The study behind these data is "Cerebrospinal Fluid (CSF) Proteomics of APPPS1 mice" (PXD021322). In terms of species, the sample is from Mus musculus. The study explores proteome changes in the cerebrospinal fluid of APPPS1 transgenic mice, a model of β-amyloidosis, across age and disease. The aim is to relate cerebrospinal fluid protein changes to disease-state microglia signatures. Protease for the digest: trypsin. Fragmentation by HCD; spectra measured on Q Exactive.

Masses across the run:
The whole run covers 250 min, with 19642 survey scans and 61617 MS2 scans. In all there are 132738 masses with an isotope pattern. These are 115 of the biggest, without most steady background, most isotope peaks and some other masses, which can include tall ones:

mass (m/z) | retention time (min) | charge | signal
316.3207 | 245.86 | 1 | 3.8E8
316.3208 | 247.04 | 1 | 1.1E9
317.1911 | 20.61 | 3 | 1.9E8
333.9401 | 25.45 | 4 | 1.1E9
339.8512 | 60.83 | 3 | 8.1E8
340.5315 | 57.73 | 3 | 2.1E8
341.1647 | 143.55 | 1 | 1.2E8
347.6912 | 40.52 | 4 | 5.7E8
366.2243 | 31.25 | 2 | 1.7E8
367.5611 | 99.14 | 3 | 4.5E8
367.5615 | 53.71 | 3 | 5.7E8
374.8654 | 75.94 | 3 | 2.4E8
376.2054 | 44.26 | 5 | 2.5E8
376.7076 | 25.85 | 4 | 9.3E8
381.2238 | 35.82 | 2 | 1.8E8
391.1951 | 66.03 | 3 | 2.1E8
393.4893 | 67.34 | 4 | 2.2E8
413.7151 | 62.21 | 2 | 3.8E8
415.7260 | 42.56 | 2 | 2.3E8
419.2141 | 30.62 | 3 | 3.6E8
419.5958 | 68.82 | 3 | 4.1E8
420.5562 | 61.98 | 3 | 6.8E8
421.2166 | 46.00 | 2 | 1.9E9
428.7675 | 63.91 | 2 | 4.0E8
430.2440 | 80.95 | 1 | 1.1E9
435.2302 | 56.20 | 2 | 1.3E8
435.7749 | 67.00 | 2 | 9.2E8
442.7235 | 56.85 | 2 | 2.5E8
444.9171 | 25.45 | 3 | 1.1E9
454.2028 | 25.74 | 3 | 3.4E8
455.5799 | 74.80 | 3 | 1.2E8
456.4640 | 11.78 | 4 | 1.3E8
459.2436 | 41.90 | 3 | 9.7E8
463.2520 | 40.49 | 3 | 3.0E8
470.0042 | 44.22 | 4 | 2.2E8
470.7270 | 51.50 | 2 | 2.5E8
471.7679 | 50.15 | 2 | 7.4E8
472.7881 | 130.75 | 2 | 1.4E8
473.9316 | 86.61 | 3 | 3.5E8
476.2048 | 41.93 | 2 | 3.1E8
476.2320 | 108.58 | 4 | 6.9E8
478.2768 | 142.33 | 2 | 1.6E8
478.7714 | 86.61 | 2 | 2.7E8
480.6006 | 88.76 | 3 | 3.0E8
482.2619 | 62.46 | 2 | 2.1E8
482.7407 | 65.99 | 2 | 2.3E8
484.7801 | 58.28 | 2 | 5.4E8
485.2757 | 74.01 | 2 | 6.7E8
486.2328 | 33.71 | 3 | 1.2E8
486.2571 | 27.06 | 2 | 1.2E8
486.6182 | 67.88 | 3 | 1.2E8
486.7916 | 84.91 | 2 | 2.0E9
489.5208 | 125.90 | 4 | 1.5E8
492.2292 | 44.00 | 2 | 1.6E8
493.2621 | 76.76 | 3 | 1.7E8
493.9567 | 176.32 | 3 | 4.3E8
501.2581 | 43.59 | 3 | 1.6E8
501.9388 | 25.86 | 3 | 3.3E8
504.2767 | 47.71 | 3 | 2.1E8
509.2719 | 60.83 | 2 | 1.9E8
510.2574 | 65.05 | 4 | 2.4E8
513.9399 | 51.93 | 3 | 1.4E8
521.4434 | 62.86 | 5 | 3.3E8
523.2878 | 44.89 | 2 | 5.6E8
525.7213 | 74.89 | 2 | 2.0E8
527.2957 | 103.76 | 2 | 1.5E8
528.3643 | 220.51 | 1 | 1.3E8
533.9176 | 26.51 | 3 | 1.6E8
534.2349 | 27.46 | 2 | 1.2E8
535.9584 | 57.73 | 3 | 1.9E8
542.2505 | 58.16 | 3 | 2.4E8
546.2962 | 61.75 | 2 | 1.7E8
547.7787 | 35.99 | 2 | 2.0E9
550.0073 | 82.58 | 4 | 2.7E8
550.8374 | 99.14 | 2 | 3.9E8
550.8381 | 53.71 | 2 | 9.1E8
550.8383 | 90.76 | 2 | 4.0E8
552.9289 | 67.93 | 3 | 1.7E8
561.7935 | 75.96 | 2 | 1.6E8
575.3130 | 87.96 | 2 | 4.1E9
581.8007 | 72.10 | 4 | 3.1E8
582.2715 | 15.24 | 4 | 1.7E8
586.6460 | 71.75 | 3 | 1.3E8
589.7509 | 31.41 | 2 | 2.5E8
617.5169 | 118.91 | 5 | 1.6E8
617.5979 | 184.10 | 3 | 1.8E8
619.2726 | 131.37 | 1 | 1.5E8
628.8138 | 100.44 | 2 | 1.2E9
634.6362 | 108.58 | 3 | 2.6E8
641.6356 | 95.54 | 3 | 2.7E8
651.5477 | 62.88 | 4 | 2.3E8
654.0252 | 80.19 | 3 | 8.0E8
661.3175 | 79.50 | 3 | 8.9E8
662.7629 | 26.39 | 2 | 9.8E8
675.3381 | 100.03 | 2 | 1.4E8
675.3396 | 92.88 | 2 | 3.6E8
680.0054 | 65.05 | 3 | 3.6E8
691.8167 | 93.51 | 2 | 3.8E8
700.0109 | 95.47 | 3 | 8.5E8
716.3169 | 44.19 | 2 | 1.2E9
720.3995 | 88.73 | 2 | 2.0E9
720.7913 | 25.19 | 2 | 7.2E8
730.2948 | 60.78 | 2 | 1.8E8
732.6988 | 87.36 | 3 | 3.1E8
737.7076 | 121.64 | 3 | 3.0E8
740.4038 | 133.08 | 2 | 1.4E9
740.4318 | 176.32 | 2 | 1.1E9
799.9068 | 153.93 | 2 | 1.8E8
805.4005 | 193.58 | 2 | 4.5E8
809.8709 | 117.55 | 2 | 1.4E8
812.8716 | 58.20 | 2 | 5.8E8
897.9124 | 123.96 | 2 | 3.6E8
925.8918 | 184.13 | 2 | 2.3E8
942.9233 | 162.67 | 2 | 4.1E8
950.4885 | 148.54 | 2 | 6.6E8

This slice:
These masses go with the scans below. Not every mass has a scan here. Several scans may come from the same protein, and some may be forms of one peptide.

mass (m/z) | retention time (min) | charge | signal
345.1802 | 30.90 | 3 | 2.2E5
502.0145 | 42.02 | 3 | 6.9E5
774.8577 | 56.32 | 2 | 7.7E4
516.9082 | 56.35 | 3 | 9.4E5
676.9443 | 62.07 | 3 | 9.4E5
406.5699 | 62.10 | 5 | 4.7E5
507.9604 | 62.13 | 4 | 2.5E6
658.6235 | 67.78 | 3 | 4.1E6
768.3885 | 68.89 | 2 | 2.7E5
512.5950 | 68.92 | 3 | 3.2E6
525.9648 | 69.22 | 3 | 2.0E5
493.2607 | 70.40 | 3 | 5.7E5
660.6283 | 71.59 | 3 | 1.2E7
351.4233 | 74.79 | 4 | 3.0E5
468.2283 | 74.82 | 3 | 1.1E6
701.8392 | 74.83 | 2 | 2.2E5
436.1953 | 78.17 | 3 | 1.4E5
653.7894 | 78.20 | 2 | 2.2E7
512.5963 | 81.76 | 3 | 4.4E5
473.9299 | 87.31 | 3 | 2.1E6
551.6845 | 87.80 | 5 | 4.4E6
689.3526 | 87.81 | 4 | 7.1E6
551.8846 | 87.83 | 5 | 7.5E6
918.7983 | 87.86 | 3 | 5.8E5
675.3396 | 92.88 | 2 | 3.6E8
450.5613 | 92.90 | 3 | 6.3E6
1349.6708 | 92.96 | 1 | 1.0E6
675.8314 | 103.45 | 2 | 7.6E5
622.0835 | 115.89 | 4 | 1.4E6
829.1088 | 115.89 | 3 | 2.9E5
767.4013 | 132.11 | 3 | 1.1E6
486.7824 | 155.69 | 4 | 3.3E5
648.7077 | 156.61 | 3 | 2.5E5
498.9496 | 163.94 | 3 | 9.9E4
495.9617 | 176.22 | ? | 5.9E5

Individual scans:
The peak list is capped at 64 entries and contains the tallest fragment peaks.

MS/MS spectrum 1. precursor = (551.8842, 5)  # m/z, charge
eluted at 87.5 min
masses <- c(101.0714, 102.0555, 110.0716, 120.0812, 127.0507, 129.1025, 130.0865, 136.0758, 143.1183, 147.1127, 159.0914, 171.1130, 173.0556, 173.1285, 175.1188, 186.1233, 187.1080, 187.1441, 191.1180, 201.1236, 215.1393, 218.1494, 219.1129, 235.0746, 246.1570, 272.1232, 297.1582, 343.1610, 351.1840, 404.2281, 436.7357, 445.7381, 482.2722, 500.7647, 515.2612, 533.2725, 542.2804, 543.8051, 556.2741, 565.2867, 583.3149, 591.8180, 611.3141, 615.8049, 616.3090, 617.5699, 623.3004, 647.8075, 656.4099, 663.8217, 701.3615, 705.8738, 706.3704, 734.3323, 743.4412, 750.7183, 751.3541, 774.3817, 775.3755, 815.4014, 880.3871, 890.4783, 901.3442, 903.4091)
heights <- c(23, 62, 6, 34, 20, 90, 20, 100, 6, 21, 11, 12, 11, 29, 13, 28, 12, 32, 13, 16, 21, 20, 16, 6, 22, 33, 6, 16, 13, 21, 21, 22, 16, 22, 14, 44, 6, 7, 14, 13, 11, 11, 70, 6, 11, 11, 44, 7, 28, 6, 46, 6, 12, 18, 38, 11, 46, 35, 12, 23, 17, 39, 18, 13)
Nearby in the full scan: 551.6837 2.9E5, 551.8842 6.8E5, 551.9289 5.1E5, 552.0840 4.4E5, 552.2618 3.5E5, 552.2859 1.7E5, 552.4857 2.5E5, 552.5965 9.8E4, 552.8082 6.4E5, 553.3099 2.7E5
Call: GDVAFVKHQTVLDNTEGKNPAEWAK isolated at M+1
Confidence: 98%
Fragment assignments: 101.0714 = Q immonium; 102.0555 = E immonium; 110.0716 = H immonium; 120.0812 = F immonium; 129.1025 = y1-H2O+; 130.0865 = y1-NH3+; 147.1127 = y1+; 159.0914 = W immonium; 173.0556 = b2+; 201.1236 = y2-NH3+; 218.1494 = y2+; 272.1232 = b3+; 343.1610 = b4+; 351.1840 = y6++; 404.2281 = y3+; 500.7647 = y9++; 515.2612 = y4-H2O+; 533.2725 = y4+; 542.2804 = b10++; 556.2741 = y10-H2O++; 565.2867 = y10++; 591.8180 = b11++; 615.8049 = y11++; 616.3090 = y11++ M+1; 663.8217 = y12-H2O++; 701.3615 = y6+; 705.8738 = b13++; 706.3704 = b13++ M+1; 815.4014 = y7+

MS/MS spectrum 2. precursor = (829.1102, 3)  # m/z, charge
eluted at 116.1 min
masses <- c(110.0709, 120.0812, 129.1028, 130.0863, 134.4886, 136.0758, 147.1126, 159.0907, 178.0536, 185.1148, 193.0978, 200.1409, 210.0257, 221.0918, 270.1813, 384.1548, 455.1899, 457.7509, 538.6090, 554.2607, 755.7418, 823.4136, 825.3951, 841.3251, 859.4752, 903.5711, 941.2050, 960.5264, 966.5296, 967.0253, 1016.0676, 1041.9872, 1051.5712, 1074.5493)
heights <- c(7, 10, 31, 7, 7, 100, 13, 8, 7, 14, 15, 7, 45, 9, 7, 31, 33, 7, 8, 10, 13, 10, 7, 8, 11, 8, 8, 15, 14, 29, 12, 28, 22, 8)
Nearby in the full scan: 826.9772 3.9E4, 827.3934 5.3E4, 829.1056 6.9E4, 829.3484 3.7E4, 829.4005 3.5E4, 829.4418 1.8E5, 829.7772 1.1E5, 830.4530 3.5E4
Call: GYYAVAVVKASDTSITWNNLKGK
Confidence: 90%
Fragment assignments: 129.1028 = y1-H2O+; 130.0863 = y1-NH3+; 136.0758 = Y immonium; 147.1126 = y1+; 159.0907 = W immonium; 193.0978 = a2+; 200.1409 = int KA; 221.0918 = b2+; 270.1813 = int VAV; 384.1548 = b3+; 455.1899 = b4+; 554.2607 = b5+; 755.7418 = y21+++; 859.4752 = y7+; 960.5264 = y8+; 966.5296 = y18++; 967.0253 = y18++ M+1; 1016.0676 = y19++

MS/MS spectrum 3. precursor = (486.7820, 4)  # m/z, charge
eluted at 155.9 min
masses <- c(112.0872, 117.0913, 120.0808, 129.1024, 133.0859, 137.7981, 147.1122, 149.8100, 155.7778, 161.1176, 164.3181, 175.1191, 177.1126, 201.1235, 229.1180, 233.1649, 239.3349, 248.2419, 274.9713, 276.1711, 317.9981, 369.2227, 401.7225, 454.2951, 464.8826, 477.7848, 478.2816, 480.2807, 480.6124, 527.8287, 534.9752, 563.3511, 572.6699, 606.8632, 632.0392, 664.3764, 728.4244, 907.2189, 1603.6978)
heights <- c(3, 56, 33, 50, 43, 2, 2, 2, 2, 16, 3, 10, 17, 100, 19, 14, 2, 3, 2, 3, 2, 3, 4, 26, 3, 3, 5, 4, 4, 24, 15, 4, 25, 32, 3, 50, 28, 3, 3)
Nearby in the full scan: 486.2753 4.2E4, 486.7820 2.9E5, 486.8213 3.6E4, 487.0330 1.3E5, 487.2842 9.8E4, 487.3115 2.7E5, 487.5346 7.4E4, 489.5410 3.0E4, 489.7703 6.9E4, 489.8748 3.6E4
Call: DLLFKDSAFGLLRVPPR
Confidence: 99%
Fragment assignments: 112.0872 = R-NH3 immonium; 120.0808 = F immonium; 175.1191 = y1+; 201.1235 = a2+; 229.1180 = b2+; 276.1711 = int FK; 369.2227 = y3+; 454.2951 = y8++; 527.8287 = y9++; 534.9752 = y14+++; 563.3511 = y10++; 572.6699 = y15+++; 606.8632 = y11++; 664.3764 = y12++; 728.4244 = y13++

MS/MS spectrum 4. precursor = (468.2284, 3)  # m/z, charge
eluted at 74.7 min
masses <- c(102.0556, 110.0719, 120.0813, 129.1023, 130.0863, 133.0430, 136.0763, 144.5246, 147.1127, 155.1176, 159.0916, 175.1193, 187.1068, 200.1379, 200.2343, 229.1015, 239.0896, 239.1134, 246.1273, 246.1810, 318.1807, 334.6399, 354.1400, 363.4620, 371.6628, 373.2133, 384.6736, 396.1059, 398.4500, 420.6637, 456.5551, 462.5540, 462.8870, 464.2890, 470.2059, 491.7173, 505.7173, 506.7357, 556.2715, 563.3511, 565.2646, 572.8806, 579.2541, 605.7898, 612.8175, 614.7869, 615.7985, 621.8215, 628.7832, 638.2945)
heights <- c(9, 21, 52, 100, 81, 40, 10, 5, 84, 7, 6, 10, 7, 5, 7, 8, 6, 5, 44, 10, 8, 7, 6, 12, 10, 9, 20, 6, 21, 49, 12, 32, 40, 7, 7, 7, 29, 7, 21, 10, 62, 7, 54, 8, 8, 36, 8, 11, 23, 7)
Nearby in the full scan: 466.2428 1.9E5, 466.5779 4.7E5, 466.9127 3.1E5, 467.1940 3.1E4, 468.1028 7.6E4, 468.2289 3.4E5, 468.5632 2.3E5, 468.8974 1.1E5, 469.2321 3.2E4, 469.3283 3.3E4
Call: C(cam)LVEKGDVAFVK and a calcium ion in place of two protons (+37.947 Da), position not fixed by the fragments
Confidence: 90%
Fragment assignments: 120.0813 = F immonium; 129.1023 = y1-H2O+; 130.0863 = y1-NH3+; 133.0430 = a1+; 147.1127 = y1+; 246.1273 = a2+; 246.1810 = y2+; 318.1807 = int VAF; 334.6399 = b5++; 354.1400 = b6-H2O++; 420.6637 = b7++; 462.5540 = precursor-NH3+++; 462.8870 = precursor-NH3+++ M+1; 464.2890 = y4+; 470.2059 = b8++; 505.7173 = b9++; 506.7357 = y9-H2O++; 556.2715 = y10-H2O++; 563.3511 = y5+; 579.2541 = b10++; 612.8175 = y11-H2O++; 621.8215 = y11++; 628.7832 = b11++

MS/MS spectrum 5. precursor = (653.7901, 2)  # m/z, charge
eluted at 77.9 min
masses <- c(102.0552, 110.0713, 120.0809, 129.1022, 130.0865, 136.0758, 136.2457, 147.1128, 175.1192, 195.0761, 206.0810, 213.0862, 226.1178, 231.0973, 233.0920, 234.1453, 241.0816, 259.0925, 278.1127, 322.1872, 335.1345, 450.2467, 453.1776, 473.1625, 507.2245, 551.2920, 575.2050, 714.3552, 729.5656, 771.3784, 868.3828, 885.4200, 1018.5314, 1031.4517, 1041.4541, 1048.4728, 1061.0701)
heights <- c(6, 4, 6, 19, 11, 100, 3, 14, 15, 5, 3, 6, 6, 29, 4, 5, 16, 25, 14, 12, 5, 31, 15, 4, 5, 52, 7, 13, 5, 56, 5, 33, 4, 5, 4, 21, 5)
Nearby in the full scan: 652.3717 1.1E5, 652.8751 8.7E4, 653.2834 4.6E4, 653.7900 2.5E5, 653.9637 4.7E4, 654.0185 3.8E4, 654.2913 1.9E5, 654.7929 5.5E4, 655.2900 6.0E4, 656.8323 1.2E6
Call: EEYNGYTGAFR
Confidence: 99%
Fragment assignments: 102.0552 = a1+; 120.0809 = F immonium; 136.0758 = Y immonium; 175.1192 = y1+; 231.0973 = a2+; 241.0816 = b2-H2O+; 259.0925 = b2+; 278.1127 = int YN; 322.1872 = y2+; 335.1345 = int YNG; 450.2467 = y4+; 551.2920 = y5+; 575.2050 = b5-H2O+; 714.3552 = y6+; 771.3784 = y7+; 885.4200 = y8+; 1031.4517 = y9-NH3+; 1048.4728 = y9+

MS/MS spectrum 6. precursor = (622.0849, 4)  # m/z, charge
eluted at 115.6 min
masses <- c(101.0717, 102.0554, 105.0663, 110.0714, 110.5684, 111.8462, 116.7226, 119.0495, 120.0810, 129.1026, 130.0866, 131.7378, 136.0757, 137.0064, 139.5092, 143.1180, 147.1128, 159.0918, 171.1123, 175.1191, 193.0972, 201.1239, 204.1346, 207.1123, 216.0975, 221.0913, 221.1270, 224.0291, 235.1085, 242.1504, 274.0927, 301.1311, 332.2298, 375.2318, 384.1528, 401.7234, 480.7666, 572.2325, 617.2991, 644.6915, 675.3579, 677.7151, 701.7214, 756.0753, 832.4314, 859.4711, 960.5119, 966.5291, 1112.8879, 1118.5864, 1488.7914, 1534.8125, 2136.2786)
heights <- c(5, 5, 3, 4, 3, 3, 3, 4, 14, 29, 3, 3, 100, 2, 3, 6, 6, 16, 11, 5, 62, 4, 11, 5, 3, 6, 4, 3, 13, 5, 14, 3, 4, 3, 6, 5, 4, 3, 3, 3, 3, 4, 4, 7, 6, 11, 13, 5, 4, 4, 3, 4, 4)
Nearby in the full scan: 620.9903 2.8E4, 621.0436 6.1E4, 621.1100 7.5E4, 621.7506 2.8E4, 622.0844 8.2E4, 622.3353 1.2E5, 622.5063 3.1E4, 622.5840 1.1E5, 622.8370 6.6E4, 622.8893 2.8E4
Same neutral mass as scan 2, at another charge and at about the same time. Recurring here: that scan's b2+, b3+, y1+, y7+, y8+ and y18++.
Call: GYYAVAVVKASDTSITWNNLKGK
Confidence: 90%
Fragment assignments: 129.1026 = y1-H2O+; 130.0866 = y1-NH3+; 136.0757 = Y immonium; 143.1180 = int AV-CO; 147.1128 = y1+; 159.0918 = W immonium; 171.1123 = int AV; 193.0972 = a2+; 201.1239 = int SI; 204.1346 = y2+; 207.1123 = int YA-CO; 221.0913 = b2+; 235.1085 = int YA; 242.1504 = int AVA; 301.1311 = int WN; 332.2298 = y3+; 384.1528 = b3+; 480.7666 = y8++; 644.6915 = y18+++; 677.7151 = y19+++; 859.4711 = y7+; 960.5119 = y8+; 966.5291 = y18++; 1534.8125 = y14+

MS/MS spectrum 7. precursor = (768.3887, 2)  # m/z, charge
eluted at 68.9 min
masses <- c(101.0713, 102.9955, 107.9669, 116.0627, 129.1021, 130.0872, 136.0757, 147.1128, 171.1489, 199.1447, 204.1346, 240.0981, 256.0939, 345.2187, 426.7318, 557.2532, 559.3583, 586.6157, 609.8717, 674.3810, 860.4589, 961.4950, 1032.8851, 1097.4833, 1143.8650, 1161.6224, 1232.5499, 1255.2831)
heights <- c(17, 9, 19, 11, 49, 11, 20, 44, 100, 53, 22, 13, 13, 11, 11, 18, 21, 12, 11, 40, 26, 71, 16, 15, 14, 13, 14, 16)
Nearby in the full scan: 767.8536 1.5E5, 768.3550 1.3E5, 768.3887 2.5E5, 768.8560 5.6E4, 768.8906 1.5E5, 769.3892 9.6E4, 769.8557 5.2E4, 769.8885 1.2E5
Call: ASDTSITWN(deam)NLKGK
Confidence: 95%
Fragment assignments: 129.1021 = y1-H2O+; 130.0872 = y1-NH3+; 147.1128 = y1+; 204.1346 = y2+; 256.0939 = b3-H2O+; 557.2532 = b6-H2O+; 559.3583 = y5+; 674.3810 = y6+; 860.4589 = y7+; 961.4950 = y8+; 1161.6224 = y10+

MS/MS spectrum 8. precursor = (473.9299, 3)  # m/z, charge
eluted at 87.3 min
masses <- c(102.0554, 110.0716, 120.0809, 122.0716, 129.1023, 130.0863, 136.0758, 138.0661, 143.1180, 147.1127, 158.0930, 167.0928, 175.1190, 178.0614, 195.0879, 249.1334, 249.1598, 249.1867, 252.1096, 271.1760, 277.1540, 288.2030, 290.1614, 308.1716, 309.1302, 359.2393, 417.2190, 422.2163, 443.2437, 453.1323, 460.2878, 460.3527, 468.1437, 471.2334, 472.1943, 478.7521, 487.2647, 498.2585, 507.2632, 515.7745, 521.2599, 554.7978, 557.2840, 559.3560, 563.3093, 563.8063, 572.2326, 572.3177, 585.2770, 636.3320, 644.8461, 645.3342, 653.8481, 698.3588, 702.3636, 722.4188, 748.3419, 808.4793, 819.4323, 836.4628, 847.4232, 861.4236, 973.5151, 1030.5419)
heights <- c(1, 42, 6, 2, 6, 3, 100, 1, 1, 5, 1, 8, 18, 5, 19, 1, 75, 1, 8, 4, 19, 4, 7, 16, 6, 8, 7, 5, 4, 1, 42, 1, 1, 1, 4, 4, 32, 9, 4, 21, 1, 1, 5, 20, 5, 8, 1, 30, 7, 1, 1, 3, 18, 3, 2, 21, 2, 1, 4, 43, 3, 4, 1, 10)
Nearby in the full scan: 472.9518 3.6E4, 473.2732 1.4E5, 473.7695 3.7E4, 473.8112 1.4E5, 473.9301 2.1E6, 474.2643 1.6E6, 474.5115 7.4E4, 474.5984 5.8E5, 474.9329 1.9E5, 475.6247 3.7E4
Call: LYLGHNYVTAIR
Confidence: 99%
Fragment assignments: 110.0716 = H immonium; 136.0758 = Y immonium; 158.0930 = y1-NH3+; 167.0928 = int GH-CO; 175.1190 = y1+; 195.0879 = int GH; 249.1598 = a2+; 252.1096 = int HN; 271.1760 = y2-NH3+; 277.1540 = b2+; 288.2030 = y2+; 308.1716 = int LGH; 309.1302 = int GHN; 359.2393 = y3+; 422.2163 = int LGHN; 460.2878 = y4+; 471.2334 = int YLGH; 472.1943 = int GHNY; 478.7521 = y8-NH3++; 487.2647 = y8++; 507.2632 = y9-NH3++; 515.7745 = y9++; 559.3560 = y5+; 563.3093 = y10-H2O++; 563.8063 = y10-NH3++; 572.3177 = y10++; 644.8461 = y11-H2O++; 645.3342 = y11-NH3++; 653.8481 = y11++; 698.3588 = b6+; 722.4188 = y6+; 819.4323 = y7-NH3+; 836.4628 = y7+; 861.4236 = b7+; 973.5151 = y8+; 1030.5419 = y9+

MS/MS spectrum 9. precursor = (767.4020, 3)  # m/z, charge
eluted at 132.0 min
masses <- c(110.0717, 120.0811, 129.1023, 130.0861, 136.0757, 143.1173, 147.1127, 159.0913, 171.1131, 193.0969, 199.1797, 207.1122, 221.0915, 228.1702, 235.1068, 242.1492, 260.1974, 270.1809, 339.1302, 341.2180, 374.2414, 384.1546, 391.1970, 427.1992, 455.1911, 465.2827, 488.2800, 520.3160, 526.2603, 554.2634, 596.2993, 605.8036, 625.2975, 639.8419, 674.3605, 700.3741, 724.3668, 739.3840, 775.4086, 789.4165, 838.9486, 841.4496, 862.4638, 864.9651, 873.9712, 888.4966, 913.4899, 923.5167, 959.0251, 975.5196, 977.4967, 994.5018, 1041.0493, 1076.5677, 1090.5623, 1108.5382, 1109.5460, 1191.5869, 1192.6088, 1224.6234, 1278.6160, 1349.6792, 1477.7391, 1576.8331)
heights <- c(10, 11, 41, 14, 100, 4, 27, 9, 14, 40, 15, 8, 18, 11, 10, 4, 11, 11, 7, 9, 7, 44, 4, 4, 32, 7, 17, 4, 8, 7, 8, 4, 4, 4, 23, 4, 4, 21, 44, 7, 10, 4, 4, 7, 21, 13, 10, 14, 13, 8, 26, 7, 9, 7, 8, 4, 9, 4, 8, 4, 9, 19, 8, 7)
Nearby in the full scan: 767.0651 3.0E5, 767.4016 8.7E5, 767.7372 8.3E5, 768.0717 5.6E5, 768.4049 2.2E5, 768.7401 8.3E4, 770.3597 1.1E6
Compared with scan 2, this peptide measures about 185.12 Da lighter. Shared peaks include that scan's b2+, b3+, b4+, b5+ and y1+. Moved by the same mass, divided by the ion's charge: scan 2's y7+ to 674.3605 (y5+ here), y8+ to 775.4086 (y6+ here), y18++ to 873.9712 (y16++ here), y19++ to 923.5167 (y17++ here).
Call: GYYAVAVVKASDTSITWNNLK
Confidence: 99%
Fragment assignments: 129.1023 = y1-H2O+; 130.0861 = y1-NH3+; 136.0757 = Y immonium; 143.1173 = int AV-CO; 147.1127 = y1+; 159.0913 = W immonium; 171.1131 = int AV; 193.0969 = a2+; 207.1122 = int YA-CO; 221.0915 = b2+; 228.1702 = int VK; 235.1068 = int YA; 242.1492 = int AVA; 260.1974 = y2+; 270.1809 = int VAV; 341.2180 = int AVAV; 374.2414 = y3+; 384.1546 = b3+; 427.1992 = a4+; 455.1911 = b4+; 488.2800 = y4+; 554.2634 = b5+; 596.2993 = y10++; 625.2975 = b6+; 674.3605 = y5+; 724.3668 = b7+; 739.3840 = y13++; 775.4086 = y6+; 864.9651 = y16-H2O++; 873.9712 = y16++; 888.4966 = y7+; 923.5167 = y17++; 959.0251 = y18++; 975.5196 = y8+; 1076.5677 = y9+; 1191.5869 = y10+; 1224.6234 = b12+; 1278.6160 = y11+; 1349.6792 = y12+; 1477.7391 = y13+; 1576.8331 = y14+

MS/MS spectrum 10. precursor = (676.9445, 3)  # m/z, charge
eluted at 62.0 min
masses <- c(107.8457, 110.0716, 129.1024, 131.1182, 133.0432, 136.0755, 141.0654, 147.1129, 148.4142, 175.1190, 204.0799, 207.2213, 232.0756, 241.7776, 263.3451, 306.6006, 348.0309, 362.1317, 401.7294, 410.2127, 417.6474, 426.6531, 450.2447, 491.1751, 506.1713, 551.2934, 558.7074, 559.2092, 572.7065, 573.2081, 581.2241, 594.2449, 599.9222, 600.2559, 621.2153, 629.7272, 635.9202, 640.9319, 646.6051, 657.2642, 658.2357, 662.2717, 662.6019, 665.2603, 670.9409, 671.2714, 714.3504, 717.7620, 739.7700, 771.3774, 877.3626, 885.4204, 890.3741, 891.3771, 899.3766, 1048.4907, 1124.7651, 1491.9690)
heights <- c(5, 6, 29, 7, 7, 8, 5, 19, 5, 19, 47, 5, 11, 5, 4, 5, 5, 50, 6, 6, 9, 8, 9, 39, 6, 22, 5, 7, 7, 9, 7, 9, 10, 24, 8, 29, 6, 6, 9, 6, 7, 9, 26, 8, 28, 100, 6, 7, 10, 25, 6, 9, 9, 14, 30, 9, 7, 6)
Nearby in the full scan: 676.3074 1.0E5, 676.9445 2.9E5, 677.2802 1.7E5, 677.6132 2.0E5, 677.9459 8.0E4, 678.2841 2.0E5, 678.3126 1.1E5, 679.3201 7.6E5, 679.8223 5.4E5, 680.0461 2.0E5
Relative to scan 5, the neutral mass is about 722.25 Da heavier. Shared peaks include scan 5's y1+, y4+, y5+, y6+, y7+, y8+ and y9+.
Call: C(cam)APNNKEEYNGYTGAFR with a calcium ion in place of two protons (+37.947 Da); the site is not settled
Confidence: 90%
Fragment assignments: 133.0432 = a1+; 136.0755 = Y immonium; 175.1190 = y1+; 204.0799 = a2+; 232.0756 = b2+; 417.6474 = b7-H2O++; 426.6531 = b7++; 450.2447 = y4+; 491.1751 = b8++; 551.2934 = y5+; 572.7065 = b9++; 573.2081 = b9++ M+1; 599.9222 = y15+++; 621.2153 = b10-NH3++; 629.7272 = b10++; 658.2357 = b11++; 670.9409 = precursor-H2O+++; 671.2714 = precursor-NH3+++; 714.3504 = y6+; 739.7700 = b12++; 771.3774 = y7+; 885.4204 = y8+; 890.3741 = y15-H2O++; 899.3766 = y15++; 1048.4907 = y9+

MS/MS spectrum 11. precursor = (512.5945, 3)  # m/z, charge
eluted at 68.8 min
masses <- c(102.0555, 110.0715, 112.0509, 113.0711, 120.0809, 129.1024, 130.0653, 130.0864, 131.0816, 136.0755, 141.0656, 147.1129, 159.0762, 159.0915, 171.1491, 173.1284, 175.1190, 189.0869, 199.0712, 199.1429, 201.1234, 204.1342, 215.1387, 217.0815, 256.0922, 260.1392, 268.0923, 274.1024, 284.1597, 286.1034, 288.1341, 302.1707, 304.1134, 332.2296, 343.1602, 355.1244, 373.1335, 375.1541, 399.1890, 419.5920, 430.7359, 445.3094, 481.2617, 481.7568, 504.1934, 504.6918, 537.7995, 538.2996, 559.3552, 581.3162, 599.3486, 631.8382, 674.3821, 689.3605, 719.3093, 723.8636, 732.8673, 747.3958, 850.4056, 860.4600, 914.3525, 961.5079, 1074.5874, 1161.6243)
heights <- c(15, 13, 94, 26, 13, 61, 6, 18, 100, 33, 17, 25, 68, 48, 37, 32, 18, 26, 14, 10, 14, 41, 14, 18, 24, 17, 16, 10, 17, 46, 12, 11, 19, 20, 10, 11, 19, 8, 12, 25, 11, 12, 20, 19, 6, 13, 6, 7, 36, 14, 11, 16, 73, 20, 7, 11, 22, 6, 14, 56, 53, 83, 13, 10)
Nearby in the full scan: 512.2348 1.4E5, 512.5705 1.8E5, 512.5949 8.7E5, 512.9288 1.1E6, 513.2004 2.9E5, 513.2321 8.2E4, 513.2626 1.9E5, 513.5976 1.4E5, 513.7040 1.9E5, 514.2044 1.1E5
Same neutral mass as scan 7, at another charge and at about the same time. The peaks in common include that scan's y1+, y2+, y5+, y6+, y7+, y8+ and y10+.
Call: ASDTSITWN(deam)NLKGK
Confidence: 95%
Fragment assignments: 129.1024 = y1-H2O+; 130.0864 = y1-NH3+; 131.0816 = a2+; 141.0656 = b2-H2O+; 147.1129 = y1+; 159.0762 = b2+; 159.0915 = W immonium; 173.1284 = int SI-CO; 189.0869 = int TS; 199.0712 = int DT-H2O; 201.1234 = int SI; 204.1342 = y2+; 215.1387 = int IT; 217.0815 = int DT; 256.0922 = b3-H2O+; 260.1392 = int TW-CO; 274.1024 = b3+; 284.1597 = int TSI-H2O; 286.1034 = int SDT-H2O; 288.1341 = int TW; 302.1707 = int TSI; 304.1134 = int SDT; 332.2296 = y3+; 343.1602 = int N(deam)NL; 375.1541 = b4+; 430.7359 = y7++; 445.3094 = y4+; 481.2617 = y8++; 537.7995 = y9++; 538.2996 = y9++ M+1; 559.3552 = y5+; 581.3162 = y10++; 631.8382 = y11++; 674.3821 = y6+; 689.3605 = y12++; 723.8636 = y13-H2O++; 732.8673 = y13++; 860.4600 = y7+; 961.5079 = y8+; 1074.5874 = y9+; 1161.6243 = y10+

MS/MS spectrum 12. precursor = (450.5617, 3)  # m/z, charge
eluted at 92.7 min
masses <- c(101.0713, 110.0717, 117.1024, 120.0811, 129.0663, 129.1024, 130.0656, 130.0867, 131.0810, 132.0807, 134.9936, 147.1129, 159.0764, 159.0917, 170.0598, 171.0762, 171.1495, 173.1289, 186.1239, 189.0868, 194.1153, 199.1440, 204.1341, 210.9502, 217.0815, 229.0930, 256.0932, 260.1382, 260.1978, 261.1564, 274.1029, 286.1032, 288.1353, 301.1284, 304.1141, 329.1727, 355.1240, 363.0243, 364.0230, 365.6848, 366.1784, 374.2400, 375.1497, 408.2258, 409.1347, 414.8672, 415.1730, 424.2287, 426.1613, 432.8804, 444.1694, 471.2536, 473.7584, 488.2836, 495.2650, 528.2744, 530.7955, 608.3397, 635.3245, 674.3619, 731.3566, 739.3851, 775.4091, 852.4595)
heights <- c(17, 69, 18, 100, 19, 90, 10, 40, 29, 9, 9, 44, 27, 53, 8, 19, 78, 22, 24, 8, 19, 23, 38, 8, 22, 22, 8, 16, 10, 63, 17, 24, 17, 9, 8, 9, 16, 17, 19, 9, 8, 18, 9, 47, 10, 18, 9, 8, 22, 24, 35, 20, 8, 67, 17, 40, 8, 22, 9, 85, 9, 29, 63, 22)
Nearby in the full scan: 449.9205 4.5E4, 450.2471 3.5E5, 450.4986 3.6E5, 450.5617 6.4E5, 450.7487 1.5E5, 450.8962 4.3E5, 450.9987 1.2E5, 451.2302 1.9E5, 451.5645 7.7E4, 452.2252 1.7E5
Against scan 9, the neutral mass is about 950.52 Da lighter. Shared peaks include that scan's y1+, y2+, y3+, y4+, y5+ and y6+. Moved by the same mass: scan 9's b12+ to 274.1029 (b3+ here).
Call: ASDTSITWNNLK
Confidence: 99%
Fragment assignments: 129.1024 = y1-H2O+; 130.0867 = y1-NH3+; 131.0810 = a2+; 147.1129 = y1+; 159.0764 = b2+; 159.0917 = W immonium; 256.0932 = b3-H2O+; 260.1978 = y2+; 274.1029 = b3+; 286.1032 = int SDT-H2O; 304.1141 = int SDT; 329.1727 = y5-NH3++; 374.2400 = y3+; 375.1497 = b4+; 415.1730 = int WNN; 444.1694 = b5-H2O+; 471.2536 = y4-NH3+; 488.2836 = y4+; 674.3619 = y5+; 775.4091 = y6+

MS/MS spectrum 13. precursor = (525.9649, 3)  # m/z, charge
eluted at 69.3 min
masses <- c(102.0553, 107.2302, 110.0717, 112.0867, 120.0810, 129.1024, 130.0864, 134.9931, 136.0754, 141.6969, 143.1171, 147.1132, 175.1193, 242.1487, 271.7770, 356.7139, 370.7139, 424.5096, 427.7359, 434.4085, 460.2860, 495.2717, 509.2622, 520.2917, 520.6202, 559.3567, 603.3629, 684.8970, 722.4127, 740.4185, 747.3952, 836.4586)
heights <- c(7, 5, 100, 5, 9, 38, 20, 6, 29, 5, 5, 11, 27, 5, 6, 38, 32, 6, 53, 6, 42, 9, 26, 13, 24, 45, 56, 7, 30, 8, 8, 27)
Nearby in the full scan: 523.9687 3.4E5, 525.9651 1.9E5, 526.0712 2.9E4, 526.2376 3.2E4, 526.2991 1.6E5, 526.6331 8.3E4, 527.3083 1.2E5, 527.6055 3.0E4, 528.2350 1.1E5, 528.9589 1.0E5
Compared with scan 8, this peptide measures about 156.10 Da heavier. The peaks in common include that scan's y1+, y4+, y5+, y6+ and y7+.
Call: RLYLGHNYVTAIR
Confidence: 99%
Fragment assignments: 110.0717 = H immonium; 112.0867 = R-NH3 immonium; 136.0754 = Y immonium; 175.1193 = y1+; 370.7139 = b6++; 427.7359 = b7++; 460.2860 = y4+; 509.2622 = b8++; 520.2917 = precursor-NH3+++; 559.3567 = y5+; 603.3629 = b5+; 722.4127 = y6+; 740.4185 = b6+; 836.4586 = y7+

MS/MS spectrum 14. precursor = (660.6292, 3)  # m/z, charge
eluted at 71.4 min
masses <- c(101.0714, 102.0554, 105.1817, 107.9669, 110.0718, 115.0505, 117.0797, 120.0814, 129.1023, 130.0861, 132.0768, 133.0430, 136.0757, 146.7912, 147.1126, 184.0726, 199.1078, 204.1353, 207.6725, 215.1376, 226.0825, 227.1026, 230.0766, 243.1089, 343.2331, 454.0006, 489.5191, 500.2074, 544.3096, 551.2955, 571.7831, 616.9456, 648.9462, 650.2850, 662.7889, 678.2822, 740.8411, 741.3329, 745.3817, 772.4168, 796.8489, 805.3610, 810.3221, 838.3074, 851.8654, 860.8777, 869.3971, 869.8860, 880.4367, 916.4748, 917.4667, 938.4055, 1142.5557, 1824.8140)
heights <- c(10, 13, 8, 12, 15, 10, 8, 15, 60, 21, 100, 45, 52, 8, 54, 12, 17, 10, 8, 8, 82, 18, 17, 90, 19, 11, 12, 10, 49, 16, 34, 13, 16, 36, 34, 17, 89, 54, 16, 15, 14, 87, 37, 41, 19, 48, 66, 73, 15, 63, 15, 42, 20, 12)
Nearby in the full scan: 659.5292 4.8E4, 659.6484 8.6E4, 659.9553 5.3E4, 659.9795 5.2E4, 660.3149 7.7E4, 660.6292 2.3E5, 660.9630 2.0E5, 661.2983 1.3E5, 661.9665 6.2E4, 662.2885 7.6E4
Call: unidentified

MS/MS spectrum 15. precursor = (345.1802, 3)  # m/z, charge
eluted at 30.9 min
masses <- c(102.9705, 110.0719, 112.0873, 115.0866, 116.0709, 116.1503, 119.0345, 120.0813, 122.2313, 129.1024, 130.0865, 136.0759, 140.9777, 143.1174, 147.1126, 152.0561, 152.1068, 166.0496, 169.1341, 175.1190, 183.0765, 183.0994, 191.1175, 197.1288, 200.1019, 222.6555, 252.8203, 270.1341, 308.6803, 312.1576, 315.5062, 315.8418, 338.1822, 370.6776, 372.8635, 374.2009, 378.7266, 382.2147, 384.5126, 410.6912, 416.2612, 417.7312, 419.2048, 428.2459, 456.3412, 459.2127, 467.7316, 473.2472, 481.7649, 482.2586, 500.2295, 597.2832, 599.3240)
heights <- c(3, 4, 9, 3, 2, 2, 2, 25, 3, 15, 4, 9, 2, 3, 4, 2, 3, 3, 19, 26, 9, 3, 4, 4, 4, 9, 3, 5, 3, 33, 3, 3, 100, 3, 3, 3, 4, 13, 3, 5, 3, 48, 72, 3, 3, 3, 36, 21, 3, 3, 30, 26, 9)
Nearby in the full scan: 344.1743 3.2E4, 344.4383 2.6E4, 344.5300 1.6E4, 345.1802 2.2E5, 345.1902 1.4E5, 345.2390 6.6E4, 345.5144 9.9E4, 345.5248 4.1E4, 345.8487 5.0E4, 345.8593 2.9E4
Call: VPPRMDYR
Confidence: 98%
Fragment assignments: 112.0873 = R-NH3 immonium; 136.0759 = Y immonium; 169.1341 = a2+; 175.1190 = y1+; 197.1288 = b2+; 312.1576 = y7+++; 338.1822 = y2+; 370.6776 = y5++; 410.6912 = y6-NH3++; 419.2048 = y6++; 467.7316 = y7++; 500.2295 = int PRMD; 597.2832 = int PPRMD

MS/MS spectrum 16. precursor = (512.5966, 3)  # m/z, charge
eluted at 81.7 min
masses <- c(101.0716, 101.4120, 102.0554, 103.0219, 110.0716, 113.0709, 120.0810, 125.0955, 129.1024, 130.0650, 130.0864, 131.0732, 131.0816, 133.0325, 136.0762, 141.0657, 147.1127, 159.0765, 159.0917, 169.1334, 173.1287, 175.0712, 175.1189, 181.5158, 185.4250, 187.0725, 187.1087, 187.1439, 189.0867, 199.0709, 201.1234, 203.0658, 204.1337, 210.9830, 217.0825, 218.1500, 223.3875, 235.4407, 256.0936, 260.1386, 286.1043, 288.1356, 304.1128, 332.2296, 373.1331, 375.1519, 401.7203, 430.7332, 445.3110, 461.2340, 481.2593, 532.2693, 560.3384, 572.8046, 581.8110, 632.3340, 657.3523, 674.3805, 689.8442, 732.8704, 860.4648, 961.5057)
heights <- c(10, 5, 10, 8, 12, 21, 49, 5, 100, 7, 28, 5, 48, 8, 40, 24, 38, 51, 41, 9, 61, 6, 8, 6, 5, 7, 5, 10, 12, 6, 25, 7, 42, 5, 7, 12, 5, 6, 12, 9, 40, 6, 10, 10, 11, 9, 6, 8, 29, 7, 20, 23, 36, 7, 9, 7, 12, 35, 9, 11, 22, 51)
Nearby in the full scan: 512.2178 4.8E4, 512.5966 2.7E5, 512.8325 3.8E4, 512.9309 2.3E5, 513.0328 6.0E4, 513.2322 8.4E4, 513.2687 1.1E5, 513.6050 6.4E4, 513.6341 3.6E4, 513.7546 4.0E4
The same neutral mass as scan 7, at another charge, but 13 min later. A modification may sit on another residue here, which would move the fragments between the two sites. Recurring here: that scan's y1+, y2+, y6+, y7+ and y8+.
Call: ASDTSITWNN(deam)LKGK
Confidence: 95%
Fragment assignments: 129.1024 = y1-H2O+; 130.0864 = y1-NH3+; 131.0816 = a2+; 141.0657 = b2-H2O+; 147.1127 = y1+; 159.0765 = b2+; 159.0917 = W immonium; 173.1287 = int SI-CO; 175.0712 = int SD-CO; 187.1087 = y2-NH3+; 189.0867 = int TS; 199.0709 = int DT-H2O; 201.1234 = int SI; 203.0658 = int SD; 204.1337 = y2+; 217.0825 = int DT; 256.0936 = b3-H2O+; 260.1386 = int TW-CO; 286.1043 = int SDT-H2O; 288.1356 = int TW; 304.1128 = int SDT; 332.2296 = y3+; 375.1519 = b4+; 430.7332 = y7++; 445.3110 = y4+; 481.2593 = y8++; 560.3384 = y5+; 572.8046 = y10-NH3++; 657.3523 = y6-NH3+; 674.3805 = y6+; 732.8704 = y13++; 860.4648 = y7+; 961.5057 = y8+

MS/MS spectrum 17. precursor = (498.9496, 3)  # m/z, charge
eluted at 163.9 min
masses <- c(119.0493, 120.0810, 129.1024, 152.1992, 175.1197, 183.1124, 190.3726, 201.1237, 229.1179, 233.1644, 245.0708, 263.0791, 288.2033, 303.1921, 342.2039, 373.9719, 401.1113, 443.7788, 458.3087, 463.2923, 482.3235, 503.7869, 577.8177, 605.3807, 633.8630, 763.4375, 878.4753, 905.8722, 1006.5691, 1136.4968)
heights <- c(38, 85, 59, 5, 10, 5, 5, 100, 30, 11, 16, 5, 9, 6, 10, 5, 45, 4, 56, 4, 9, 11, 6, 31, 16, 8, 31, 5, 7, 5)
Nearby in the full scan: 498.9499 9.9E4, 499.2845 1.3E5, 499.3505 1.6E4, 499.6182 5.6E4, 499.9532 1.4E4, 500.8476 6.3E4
Compared with scan 3, this peptide measures about 449.27 Da lighter. The peaks in common include scan 3's b2+ and y1+. Moved by the same mass, divided by the ion's charge: that scan's y9++ to 303.1921 (y5++ here), y13++ to 503.7869 (y9++ here).
Call: DLLFKDSAFGLLR
Confidence: 99%
Fragment assignments: 120.0810 = F immonium; 175.1197 = y1+; 201.1237 = a2+; 229.1179 = b2+; 288.2033 = y2+; 303.1921 = y5++; 342.2039 = b3+; 458.3087 = y4+; 503.7869 = y9++; 605.3807 = y5+; 633.8630 = y11++; 763.4375 = y7+; 878.4753 = y8+; 1006.5691 = y9+

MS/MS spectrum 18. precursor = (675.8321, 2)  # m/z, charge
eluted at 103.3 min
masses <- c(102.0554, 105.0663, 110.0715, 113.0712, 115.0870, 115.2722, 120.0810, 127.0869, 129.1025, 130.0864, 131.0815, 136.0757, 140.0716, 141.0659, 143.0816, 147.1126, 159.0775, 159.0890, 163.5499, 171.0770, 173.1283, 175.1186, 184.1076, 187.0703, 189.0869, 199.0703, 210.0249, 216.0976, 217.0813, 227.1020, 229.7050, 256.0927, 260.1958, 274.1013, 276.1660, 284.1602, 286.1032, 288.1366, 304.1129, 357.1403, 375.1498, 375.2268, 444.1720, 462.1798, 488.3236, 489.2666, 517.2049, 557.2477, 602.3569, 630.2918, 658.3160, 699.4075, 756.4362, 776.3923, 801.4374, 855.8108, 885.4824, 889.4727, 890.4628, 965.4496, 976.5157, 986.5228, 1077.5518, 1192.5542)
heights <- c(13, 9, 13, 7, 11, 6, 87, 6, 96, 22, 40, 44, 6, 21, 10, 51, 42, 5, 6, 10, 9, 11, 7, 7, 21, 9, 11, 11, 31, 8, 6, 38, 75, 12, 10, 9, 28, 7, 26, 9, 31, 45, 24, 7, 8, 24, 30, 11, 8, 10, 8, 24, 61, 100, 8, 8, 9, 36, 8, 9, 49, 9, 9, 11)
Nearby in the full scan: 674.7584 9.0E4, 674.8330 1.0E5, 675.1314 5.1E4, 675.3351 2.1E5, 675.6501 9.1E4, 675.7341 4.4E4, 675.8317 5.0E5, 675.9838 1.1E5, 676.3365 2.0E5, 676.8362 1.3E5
Relative to scan 12, the neutral mass is about 0.99 Da heavier. Shared peaks include that scan's b2+, b3+, b4+, y1+ and y2+. Shifted by that mass: that scan's y3+ to 375.2268, y4+ to 489.2666, y6+ to 776.3923.
Call: ASDTSITWNN(deam)LK
Confidence: 98%
Fragment assignments: 129.1025 = y1-H2O+; 130.0864 = y1-NH3+; 131.0815 = a2+; 141.0659 = b2-H2O+; 147.1126 = y1+; 159.0775 = b2+; 159.0890 = W immonium; 171.0770 = int TS-H2O; 189.0869 = int TS; 199.0703 = int DT-H2O; 217.0813 = int DT; 256.0927 = b3-H2O+; 260.1958 = y2+; 274.1013 = b3+; 286.1032 = int SDT-H2O; 304.1129 = int SDT; 357.1403 = b4-H2O+; 375.1498 = b4+; 375.2268 = y3+; 444.1720 = b5-H2O+; 462.1798 = b5+; 489.2666 = y4+; 517.2049 = int TWNN(deam); 557.2477 = b6-H2O+; 658.3160 = b7-H2O+; 776.3923 = y6+; 889.4727 = y7+; 976.5157 = y8+; 1077.5518 = y9+

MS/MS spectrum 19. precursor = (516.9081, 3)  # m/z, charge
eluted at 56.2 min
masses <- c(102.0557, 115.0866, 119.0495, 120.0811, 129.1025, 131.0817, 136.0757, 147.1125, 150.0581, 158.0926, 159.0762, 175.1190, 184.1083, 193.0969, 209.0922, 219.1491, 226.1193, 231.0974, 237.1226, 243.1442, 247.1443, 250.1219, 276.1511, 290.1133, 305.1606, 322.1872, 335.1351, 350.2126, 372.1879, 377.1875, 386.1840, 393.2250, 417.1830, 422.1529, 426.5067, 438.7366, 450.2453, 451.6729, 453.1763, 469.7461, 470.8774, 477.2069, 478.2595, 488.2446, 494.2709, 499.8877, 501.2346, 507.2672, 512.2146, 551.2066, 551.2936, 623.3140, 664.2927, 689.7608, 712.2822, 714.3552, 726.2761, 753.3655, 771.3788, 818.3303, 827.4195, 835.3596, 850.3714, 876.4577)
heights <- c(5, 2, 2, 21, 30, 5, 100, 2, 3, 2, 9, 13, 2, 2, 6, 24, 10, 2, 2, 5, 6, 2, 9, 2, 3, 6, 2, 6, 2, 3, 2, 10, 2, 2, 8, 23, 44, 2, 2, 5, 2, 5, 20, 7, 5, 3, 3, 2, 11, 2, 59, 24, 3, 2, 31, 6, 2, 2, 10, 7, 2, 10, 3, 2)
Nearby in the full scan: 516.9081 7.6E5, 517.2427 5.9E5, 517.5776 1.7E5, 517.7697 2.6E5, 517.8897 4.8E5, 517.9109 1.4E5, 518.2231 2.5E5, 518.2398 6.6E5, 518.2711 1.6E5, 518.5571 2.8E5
Relative to scan 5, this peptide measures about 242.14 Da heavier. Recurring here: scan 5's y1+, y2+, y4+, y5+, y6+ and y7+. Moved by the same mass: scan 5's b2+ to 501.2346 (b4+ here).
Call: NKEEYNGYTGAFR
Confidence: 99%
Fragment assignments: 102.0557 = E immonium; 120.0811 = F immonium; 131.0817 = int TG-CO; 136.0757 = Y immonium; 158.0926 = y1-NH3+; 159.0762 = int TG; 175.1190 = y1+; 226.1193 = b2-NH3+; 243.1442 = b2+; 276.1511 = y5++; 305.1606 = y2-NH3+; 322.1872 = y2+; 335.1351 = int YNG; 372.1879 = b3+; 377.1875 = y7-H2O++; 393.2250 = y3+; 422.1529 = int EEY; 450.2453 = y4+; 501.2346 = b4+; 551.2936 = y5+; 664.2927 = b5+; 714.3552 = y6+; 753.3655 = y7-H2O+; 771.3788 = y7+; 818.3303 = b7-NH3+; 835.3596 = b7+

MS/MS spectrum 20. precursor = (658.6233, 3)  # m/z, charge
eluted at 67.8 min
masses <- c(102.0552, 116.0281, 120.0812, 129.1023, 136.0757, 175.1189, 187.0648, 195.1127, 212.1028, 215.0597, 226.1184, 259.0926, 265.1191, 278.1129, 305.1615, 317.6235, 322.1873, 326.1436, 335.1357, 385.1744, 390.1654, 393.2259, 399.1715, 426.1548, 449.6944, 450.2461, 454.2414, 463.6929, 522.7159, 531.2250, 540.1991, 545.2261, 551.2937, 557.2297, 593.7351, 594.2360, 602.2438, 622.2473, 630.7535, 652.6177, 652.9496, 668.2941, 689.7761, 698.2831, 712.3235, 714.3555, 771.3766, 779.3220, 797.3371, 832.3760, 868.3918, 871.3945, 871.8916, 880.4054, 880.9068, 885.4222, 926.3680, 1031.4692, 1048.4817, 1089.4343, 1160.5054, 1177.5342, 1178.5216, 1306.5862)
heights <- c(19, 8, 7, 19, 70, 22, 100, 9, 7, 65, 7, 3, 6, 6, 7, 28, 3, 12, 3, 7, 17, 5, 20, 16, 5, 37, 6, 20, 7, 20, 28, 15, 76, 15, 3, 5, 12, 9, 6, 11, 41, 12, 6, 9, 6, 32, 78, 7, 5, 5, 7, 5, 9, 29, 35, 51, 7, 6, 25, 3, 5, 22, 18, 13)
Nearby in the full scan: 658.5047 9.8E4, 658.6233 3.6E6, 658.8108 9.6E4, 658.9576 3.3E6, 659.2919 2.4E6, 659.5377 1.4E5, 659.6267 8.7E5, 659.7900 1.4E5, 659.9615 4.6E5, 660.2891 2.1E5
Against scan 10, this peptide measures about 54.96 Da lighter. The peaks in common include that scan's y1+, y4+, y5+, y6+, y7+, y8+ and y9+. Moved by the same mass, divided by the ion's charge: scan 10's b7++ to 399.1715, b8++ to 463.6929, b9++ to 545.2261, b10++ to 602.2438, b11++ to 630.7535.
Call: C(pyrocam)APNNKEEYNGYTGAFR
Confidence: 75%
Fragment assignments: 102.0552 = E immonium; 120.0812 = F immonium; 136.0757 = Y immonium; 175.1189 = y1+; 212.1028 = int PN; 259.0926 = int EE; 265.1191 = int YT; 278.1129 = int YN; 305.1615 = y2-NH3+; 322.1873 = y2+; 335.1357 = int YNG; 390.1654 = b7-H2O++; 393.2259 = y3+; 399.1715 = b7++; 450.2461 = y4+; 454.2414 = int PNNK; 463.6929 = b8++; 545.2261 = b9++; 551.2937 = y5+; 593.7351 = b10-NH3++; 602.2438 = b10++; 622.2473 = b11-NH3++; 630.7535 = b11++; 652.6177 = precursor-H2O+++; 652.9496 = precursor-NH3+++; 668.2941 = b6+; 712.3235 = int PNNKEE; 714.3555 = y6+; 771.3766 = y7+; 779.3220 = b7-H2O+; 797.3371 = b7+; 868.3918 = y8-NH3+; 871.3945 = y15-H2O++; 871.8916 = y15-NH3++; 880.4054 = y15++; 880.9068 = y15++ M+1; 885.4222 = y8+; 926.3680 = b8+; 1031.4692 = y9-NH3+; 1048.4817 = y9+; 1089.4343 = b9+; 1160.5054 = y10-NH3+; 1177.5342 = y10+; 1306.5862 = y11+

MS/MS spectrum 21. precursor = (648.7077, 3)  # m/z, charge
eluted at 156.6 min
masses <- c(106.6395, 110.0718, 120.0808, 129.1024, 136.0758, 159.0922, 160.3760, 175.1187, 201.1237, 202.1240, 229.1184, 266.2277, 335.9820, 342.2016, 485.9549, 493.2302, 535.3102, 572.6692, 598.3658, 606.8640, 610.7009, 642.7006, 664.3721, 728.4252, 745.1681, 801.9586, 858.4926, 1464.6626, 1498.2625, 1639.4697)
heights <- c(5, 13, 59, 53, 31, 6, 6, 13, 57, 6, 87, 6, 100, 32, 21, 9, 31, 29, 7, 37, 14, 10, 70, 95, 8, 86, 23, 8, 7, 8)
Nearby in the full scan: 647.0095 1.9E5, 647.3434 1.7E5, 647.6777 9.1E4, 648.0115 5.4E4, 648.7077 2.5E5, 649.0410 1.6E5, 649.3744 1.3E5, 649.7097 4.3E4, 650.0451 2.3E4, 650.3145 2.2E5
The same neutral mass as scan 3, at another charge. Recurring here: scan 3's b2+, y1+, y11++, y12++, y13++ and y15+++.
Call: DLLFKDSAFGLLRVPPR
Confidence: 90%
Fragment assignments: 120.0808 = F immonium; 175.1187 = y1+; 201.1237 = a2+; 229.1184 = b2+; 342.2016 = b3+; 572.6692 = y15+++; 606.8640 = y11++; 642.7006 = precursor-H2O+++; 664.3721 = y12++; 728.4252 = y13++; 801.9586 = y14++; 858.4926 = y15++

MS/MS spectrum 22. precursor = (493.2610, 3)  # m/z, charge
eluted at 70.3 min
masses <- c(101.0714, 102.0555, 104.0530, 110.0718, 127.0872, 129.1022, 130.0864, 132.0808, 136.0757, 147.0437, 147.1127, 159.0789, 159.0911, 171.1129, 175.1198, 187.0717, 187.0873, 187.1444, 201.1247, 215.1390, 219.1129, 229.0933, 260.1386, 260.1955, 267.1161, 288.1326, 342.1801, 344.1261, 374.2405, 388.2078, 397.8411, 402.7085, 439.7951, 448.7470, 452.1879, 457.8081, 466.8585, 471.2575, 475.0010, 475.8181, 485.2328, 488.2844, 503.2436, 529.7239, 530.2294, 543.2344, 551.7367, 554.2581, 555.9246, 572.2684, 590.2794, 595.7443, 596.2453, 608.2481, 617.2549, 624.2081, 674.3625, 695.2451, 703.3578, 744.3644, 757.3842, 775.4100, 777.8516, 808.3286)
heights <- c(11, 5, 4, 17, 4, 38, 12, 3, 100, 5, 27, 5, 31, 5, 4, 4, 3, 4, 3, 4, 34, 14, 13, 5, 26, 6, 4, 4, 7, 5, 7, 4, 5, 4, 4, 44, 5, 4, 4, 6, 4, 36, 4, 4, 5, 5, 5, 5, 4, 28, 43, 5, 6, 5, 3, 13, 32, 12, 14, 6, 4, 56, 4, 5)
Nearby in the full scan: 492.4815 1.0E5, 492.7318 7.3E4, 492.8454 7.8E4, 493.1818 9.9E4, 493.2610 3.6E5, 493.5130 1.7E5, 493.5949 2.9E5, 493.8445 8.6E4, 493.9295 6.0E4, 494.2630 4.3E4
Against scan 12, the neutral mass is about 128.10 Da heavier. The peaks in common include that scan's y1+, y2+, y3+, y4+, y5+ and y6+. Moved by the same mass: that scan's b4+ to 503.2436 (b5+ here).
Call: KASDTSITWNNLK
Confidence: 99%
Fragment assignments: 129.1022 = y1-H2O+; 130.0864 = y1-NH3+; 147.1127 = y1+; 159.0911 = W immonium; 260.1955 = y2+; 342.1801 = int NNL; 374.2405 = y3+; 388.2078 = y6++; 402.7085 = b8++; 471.2575 = y4-NH3+; 485.2328 = b5-H2O+; 488.2844 = y4+; 503.2436 = b5+; 572.2684 = b6-H2O+; 590.2794 = b6+; 674.3625 = y5+; 703.3578 = b7+; 775.4100 = y6+

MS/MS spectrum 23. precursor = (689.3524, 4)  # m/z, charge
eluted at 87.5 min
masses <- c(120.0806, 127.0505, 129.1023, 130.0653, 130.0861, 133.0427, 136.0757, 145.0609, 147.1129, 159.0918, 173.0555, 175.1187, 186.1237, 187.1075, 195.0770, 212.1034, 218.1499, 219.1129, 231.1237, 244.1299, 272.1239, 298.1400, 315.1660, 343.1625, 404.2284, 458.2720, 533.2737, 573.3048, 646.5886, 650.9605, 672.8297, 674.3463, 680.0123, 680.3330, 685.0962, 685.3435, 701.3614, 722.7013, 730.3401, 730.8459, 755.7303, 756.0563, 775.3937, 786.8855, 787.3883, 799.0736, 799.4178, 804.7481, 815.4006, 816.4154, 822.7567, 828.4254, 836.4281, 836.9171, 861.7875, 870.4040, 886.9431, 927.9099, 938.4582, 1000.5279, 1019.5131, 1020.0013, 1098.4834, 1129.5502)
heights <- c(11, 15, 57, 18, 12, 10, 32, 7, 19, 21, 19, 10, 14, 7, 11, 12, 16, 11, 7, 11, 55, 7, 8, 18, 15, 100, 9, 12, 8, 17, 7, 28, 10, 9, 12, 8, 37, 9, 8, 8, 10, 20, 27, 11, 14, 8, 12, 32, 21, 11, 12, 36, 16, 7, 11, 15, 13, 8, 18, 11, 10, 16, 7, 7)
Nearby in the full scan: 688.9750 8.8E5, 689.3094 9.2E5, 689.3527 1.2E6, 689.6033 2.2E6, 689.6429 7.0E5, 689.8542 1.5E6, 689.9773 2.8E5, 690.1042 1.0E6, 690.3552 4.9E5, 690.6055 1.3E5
Call: GDVAFVKHQTVLDNTEGKNPAEWAK
Confidence: 99%
Fragment assignments: 120.0806 = F immonium; 129.1023 = y1-H2O+; 130.0861 = y1-NH3+; 145.0609 = a2+; 147.1129 = y1+; 159.0918 = W immonium; 173.0555 = b2+; 186.1237 = int GK; 218.1499 = y2+; 219.1129 = int AF; 244.1299 = a3+; 272.1239 = b3+; 298.1400 = int PAE; 315.1660 = y8+++; 343.1625 = b4+; 404.2284 = y3+; 533.2737 = y4+; 672.8297 = y12++; 680.0123 = y18+++; 685.0962 = precursor-NH3++++; 685.3435 = b19+++; 701.3614 = y6+; 722.7013 = y19+++; 730.3401 = y13++; 730.8459 = y13++ M+1; 755.7303 = y20+++; 786.8855 = y14++; 787.3883 = y14++ M+1; 804.7481 = y21+++; 815.4006 = y7+; 828.4254 = y22+++; 836.4281 = y15++; 886.9431 = y16++; 1000.5279 = y9+; 1019.5131 = y18++; 1129.5502 = y10+
Looks chimeric with: NPDGDKGPWC(cam)YTTDPSVR/3 at m/z 688.97, with 175.1187 = y1+; 212.1034 = b2+; 458.2720 = y4+; 674.3463 = y6+; 775.3937 = y7+; 938.4582 = y8+; 1098.4834 = y9+

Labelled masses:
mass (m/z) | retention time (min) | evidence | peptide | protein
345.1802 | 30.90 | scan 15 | VPPRMDYR | Tf
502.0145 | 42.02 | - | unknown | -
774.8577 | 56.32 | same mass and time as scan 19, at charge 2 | NKEEYNGYTGAFR | Tf
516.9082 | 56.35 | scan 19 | NKEEYNGYTGAFR | Tf
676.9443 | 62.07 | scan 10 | C(cam)APNNKEEYNGYTGAFR with a calcium ion in place of two protons (+37.947 Da) (unlocalised) | Tf
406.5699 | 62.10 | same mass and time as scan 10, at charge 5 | C(cam)APNNKEEYNGYTGAFR plus a calcium ion in place of two protons (+37.947 Da), site not determined | Tf
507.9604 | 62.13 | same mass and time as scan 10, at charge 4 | C(cam)APNNKEEYNGYTGAFR, carrying a calcium ion in place of two protons (+37.947 Da) at an undetermined site | Tf
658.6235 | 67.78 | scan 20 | C(pyrocam)APNNKEEYNGYTGAFR (uncertain) | Tf, if the peptide is right
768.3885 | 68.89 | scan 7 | ASDTSITWN(deam)NLKGK | Tf
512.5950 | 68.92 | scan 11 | ASDTSITWN(deam)NLKGK | Tf
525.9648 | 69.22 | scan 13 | RLYLGHNYVTAIR | Tf
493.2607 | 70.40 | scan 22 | KASDTSITWNNLK | Tf
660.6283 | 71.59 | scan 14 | unknown | -
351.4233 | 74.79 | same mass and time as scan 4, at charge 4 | C(cam)LVEKGDVAFVK plus a calcium ion in place of two protons (+37.947 Da), site not determined | Tf
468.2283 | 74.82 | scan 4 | C(cam)LVEKGDVAFVK, carrying a calcium ion in place of two protons (+37.947 Da) at an undetermined site | Tf
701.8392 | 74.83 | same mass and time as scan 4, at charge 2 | C(cam)LVEKGDVAFVK plus a calcium ion in place of two protons (+37.947 Da), site not determined | Tf
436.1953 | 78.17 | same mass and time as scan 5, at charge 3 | EEYNGYTGAFR | Tf
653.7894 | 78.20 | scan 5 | EEYNGYTGAFR | Tf
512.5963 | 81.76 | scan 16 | ASDTSITWNN(deam)LKGK | Tf
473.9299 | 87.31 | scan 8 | LYLGHNYVTAIR | Tf
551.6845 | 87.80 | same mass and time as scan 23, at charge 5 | GDVAFVKHQTVLDNTEGKNPAEWAK | Tf
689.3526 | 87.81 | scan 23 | GDVAFVKHQTVLDNTEGKNPAEWAK | Tf
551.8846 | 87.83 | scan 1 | GDVAFVKHQTVLDNTEGKNPAEWAK isolated at M+1 | Tf
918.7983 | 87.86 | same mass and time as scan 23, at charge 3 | GDVAFVKHQTVLDNTEGKNPAEWAK | Tf
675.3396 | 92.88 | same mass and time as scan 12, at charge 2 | ASDTSITWNNLK | Tf
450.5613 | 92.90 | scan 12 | ASDTSITWNNLK | Tf
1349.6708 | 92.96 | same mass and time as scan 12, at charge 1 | ASDTSITWNNLK | Tf
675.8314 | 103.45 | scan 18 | ASDTSITWNN(deam)LK | Tf
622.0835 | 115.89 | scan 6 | GYYAVAVVKASDTSITWNNLKGK | Tf
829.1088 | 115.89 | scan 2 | GYYAVAVVKASDTSITWNNLKGK | Tf
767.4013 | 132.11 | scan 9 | GYYAVAVVKASDTSITWNNLK | Tf
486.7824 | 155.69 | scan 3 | DLLFKDSAFGLLRVPPR | Tf
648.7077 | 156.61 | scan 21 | DLLFKDSAFGLLRVPPR | Tf
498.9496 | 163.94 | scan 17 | DLLFKDSAFGLLR | Tf
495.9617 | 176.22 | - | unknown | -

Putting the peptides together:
- Scans 1, 2, 3, 4, 5, 6, 7, 8, 9, 10, 11, 12, 13, 15, 16, 17, 18, 19, 21, 22 and 23: 15 peptides of Serotransferrin (Tf, Q921I1). These scans cover residues 311-343, 447-469 and 526-572 of its 697 residues. Scan 20 may belong here too.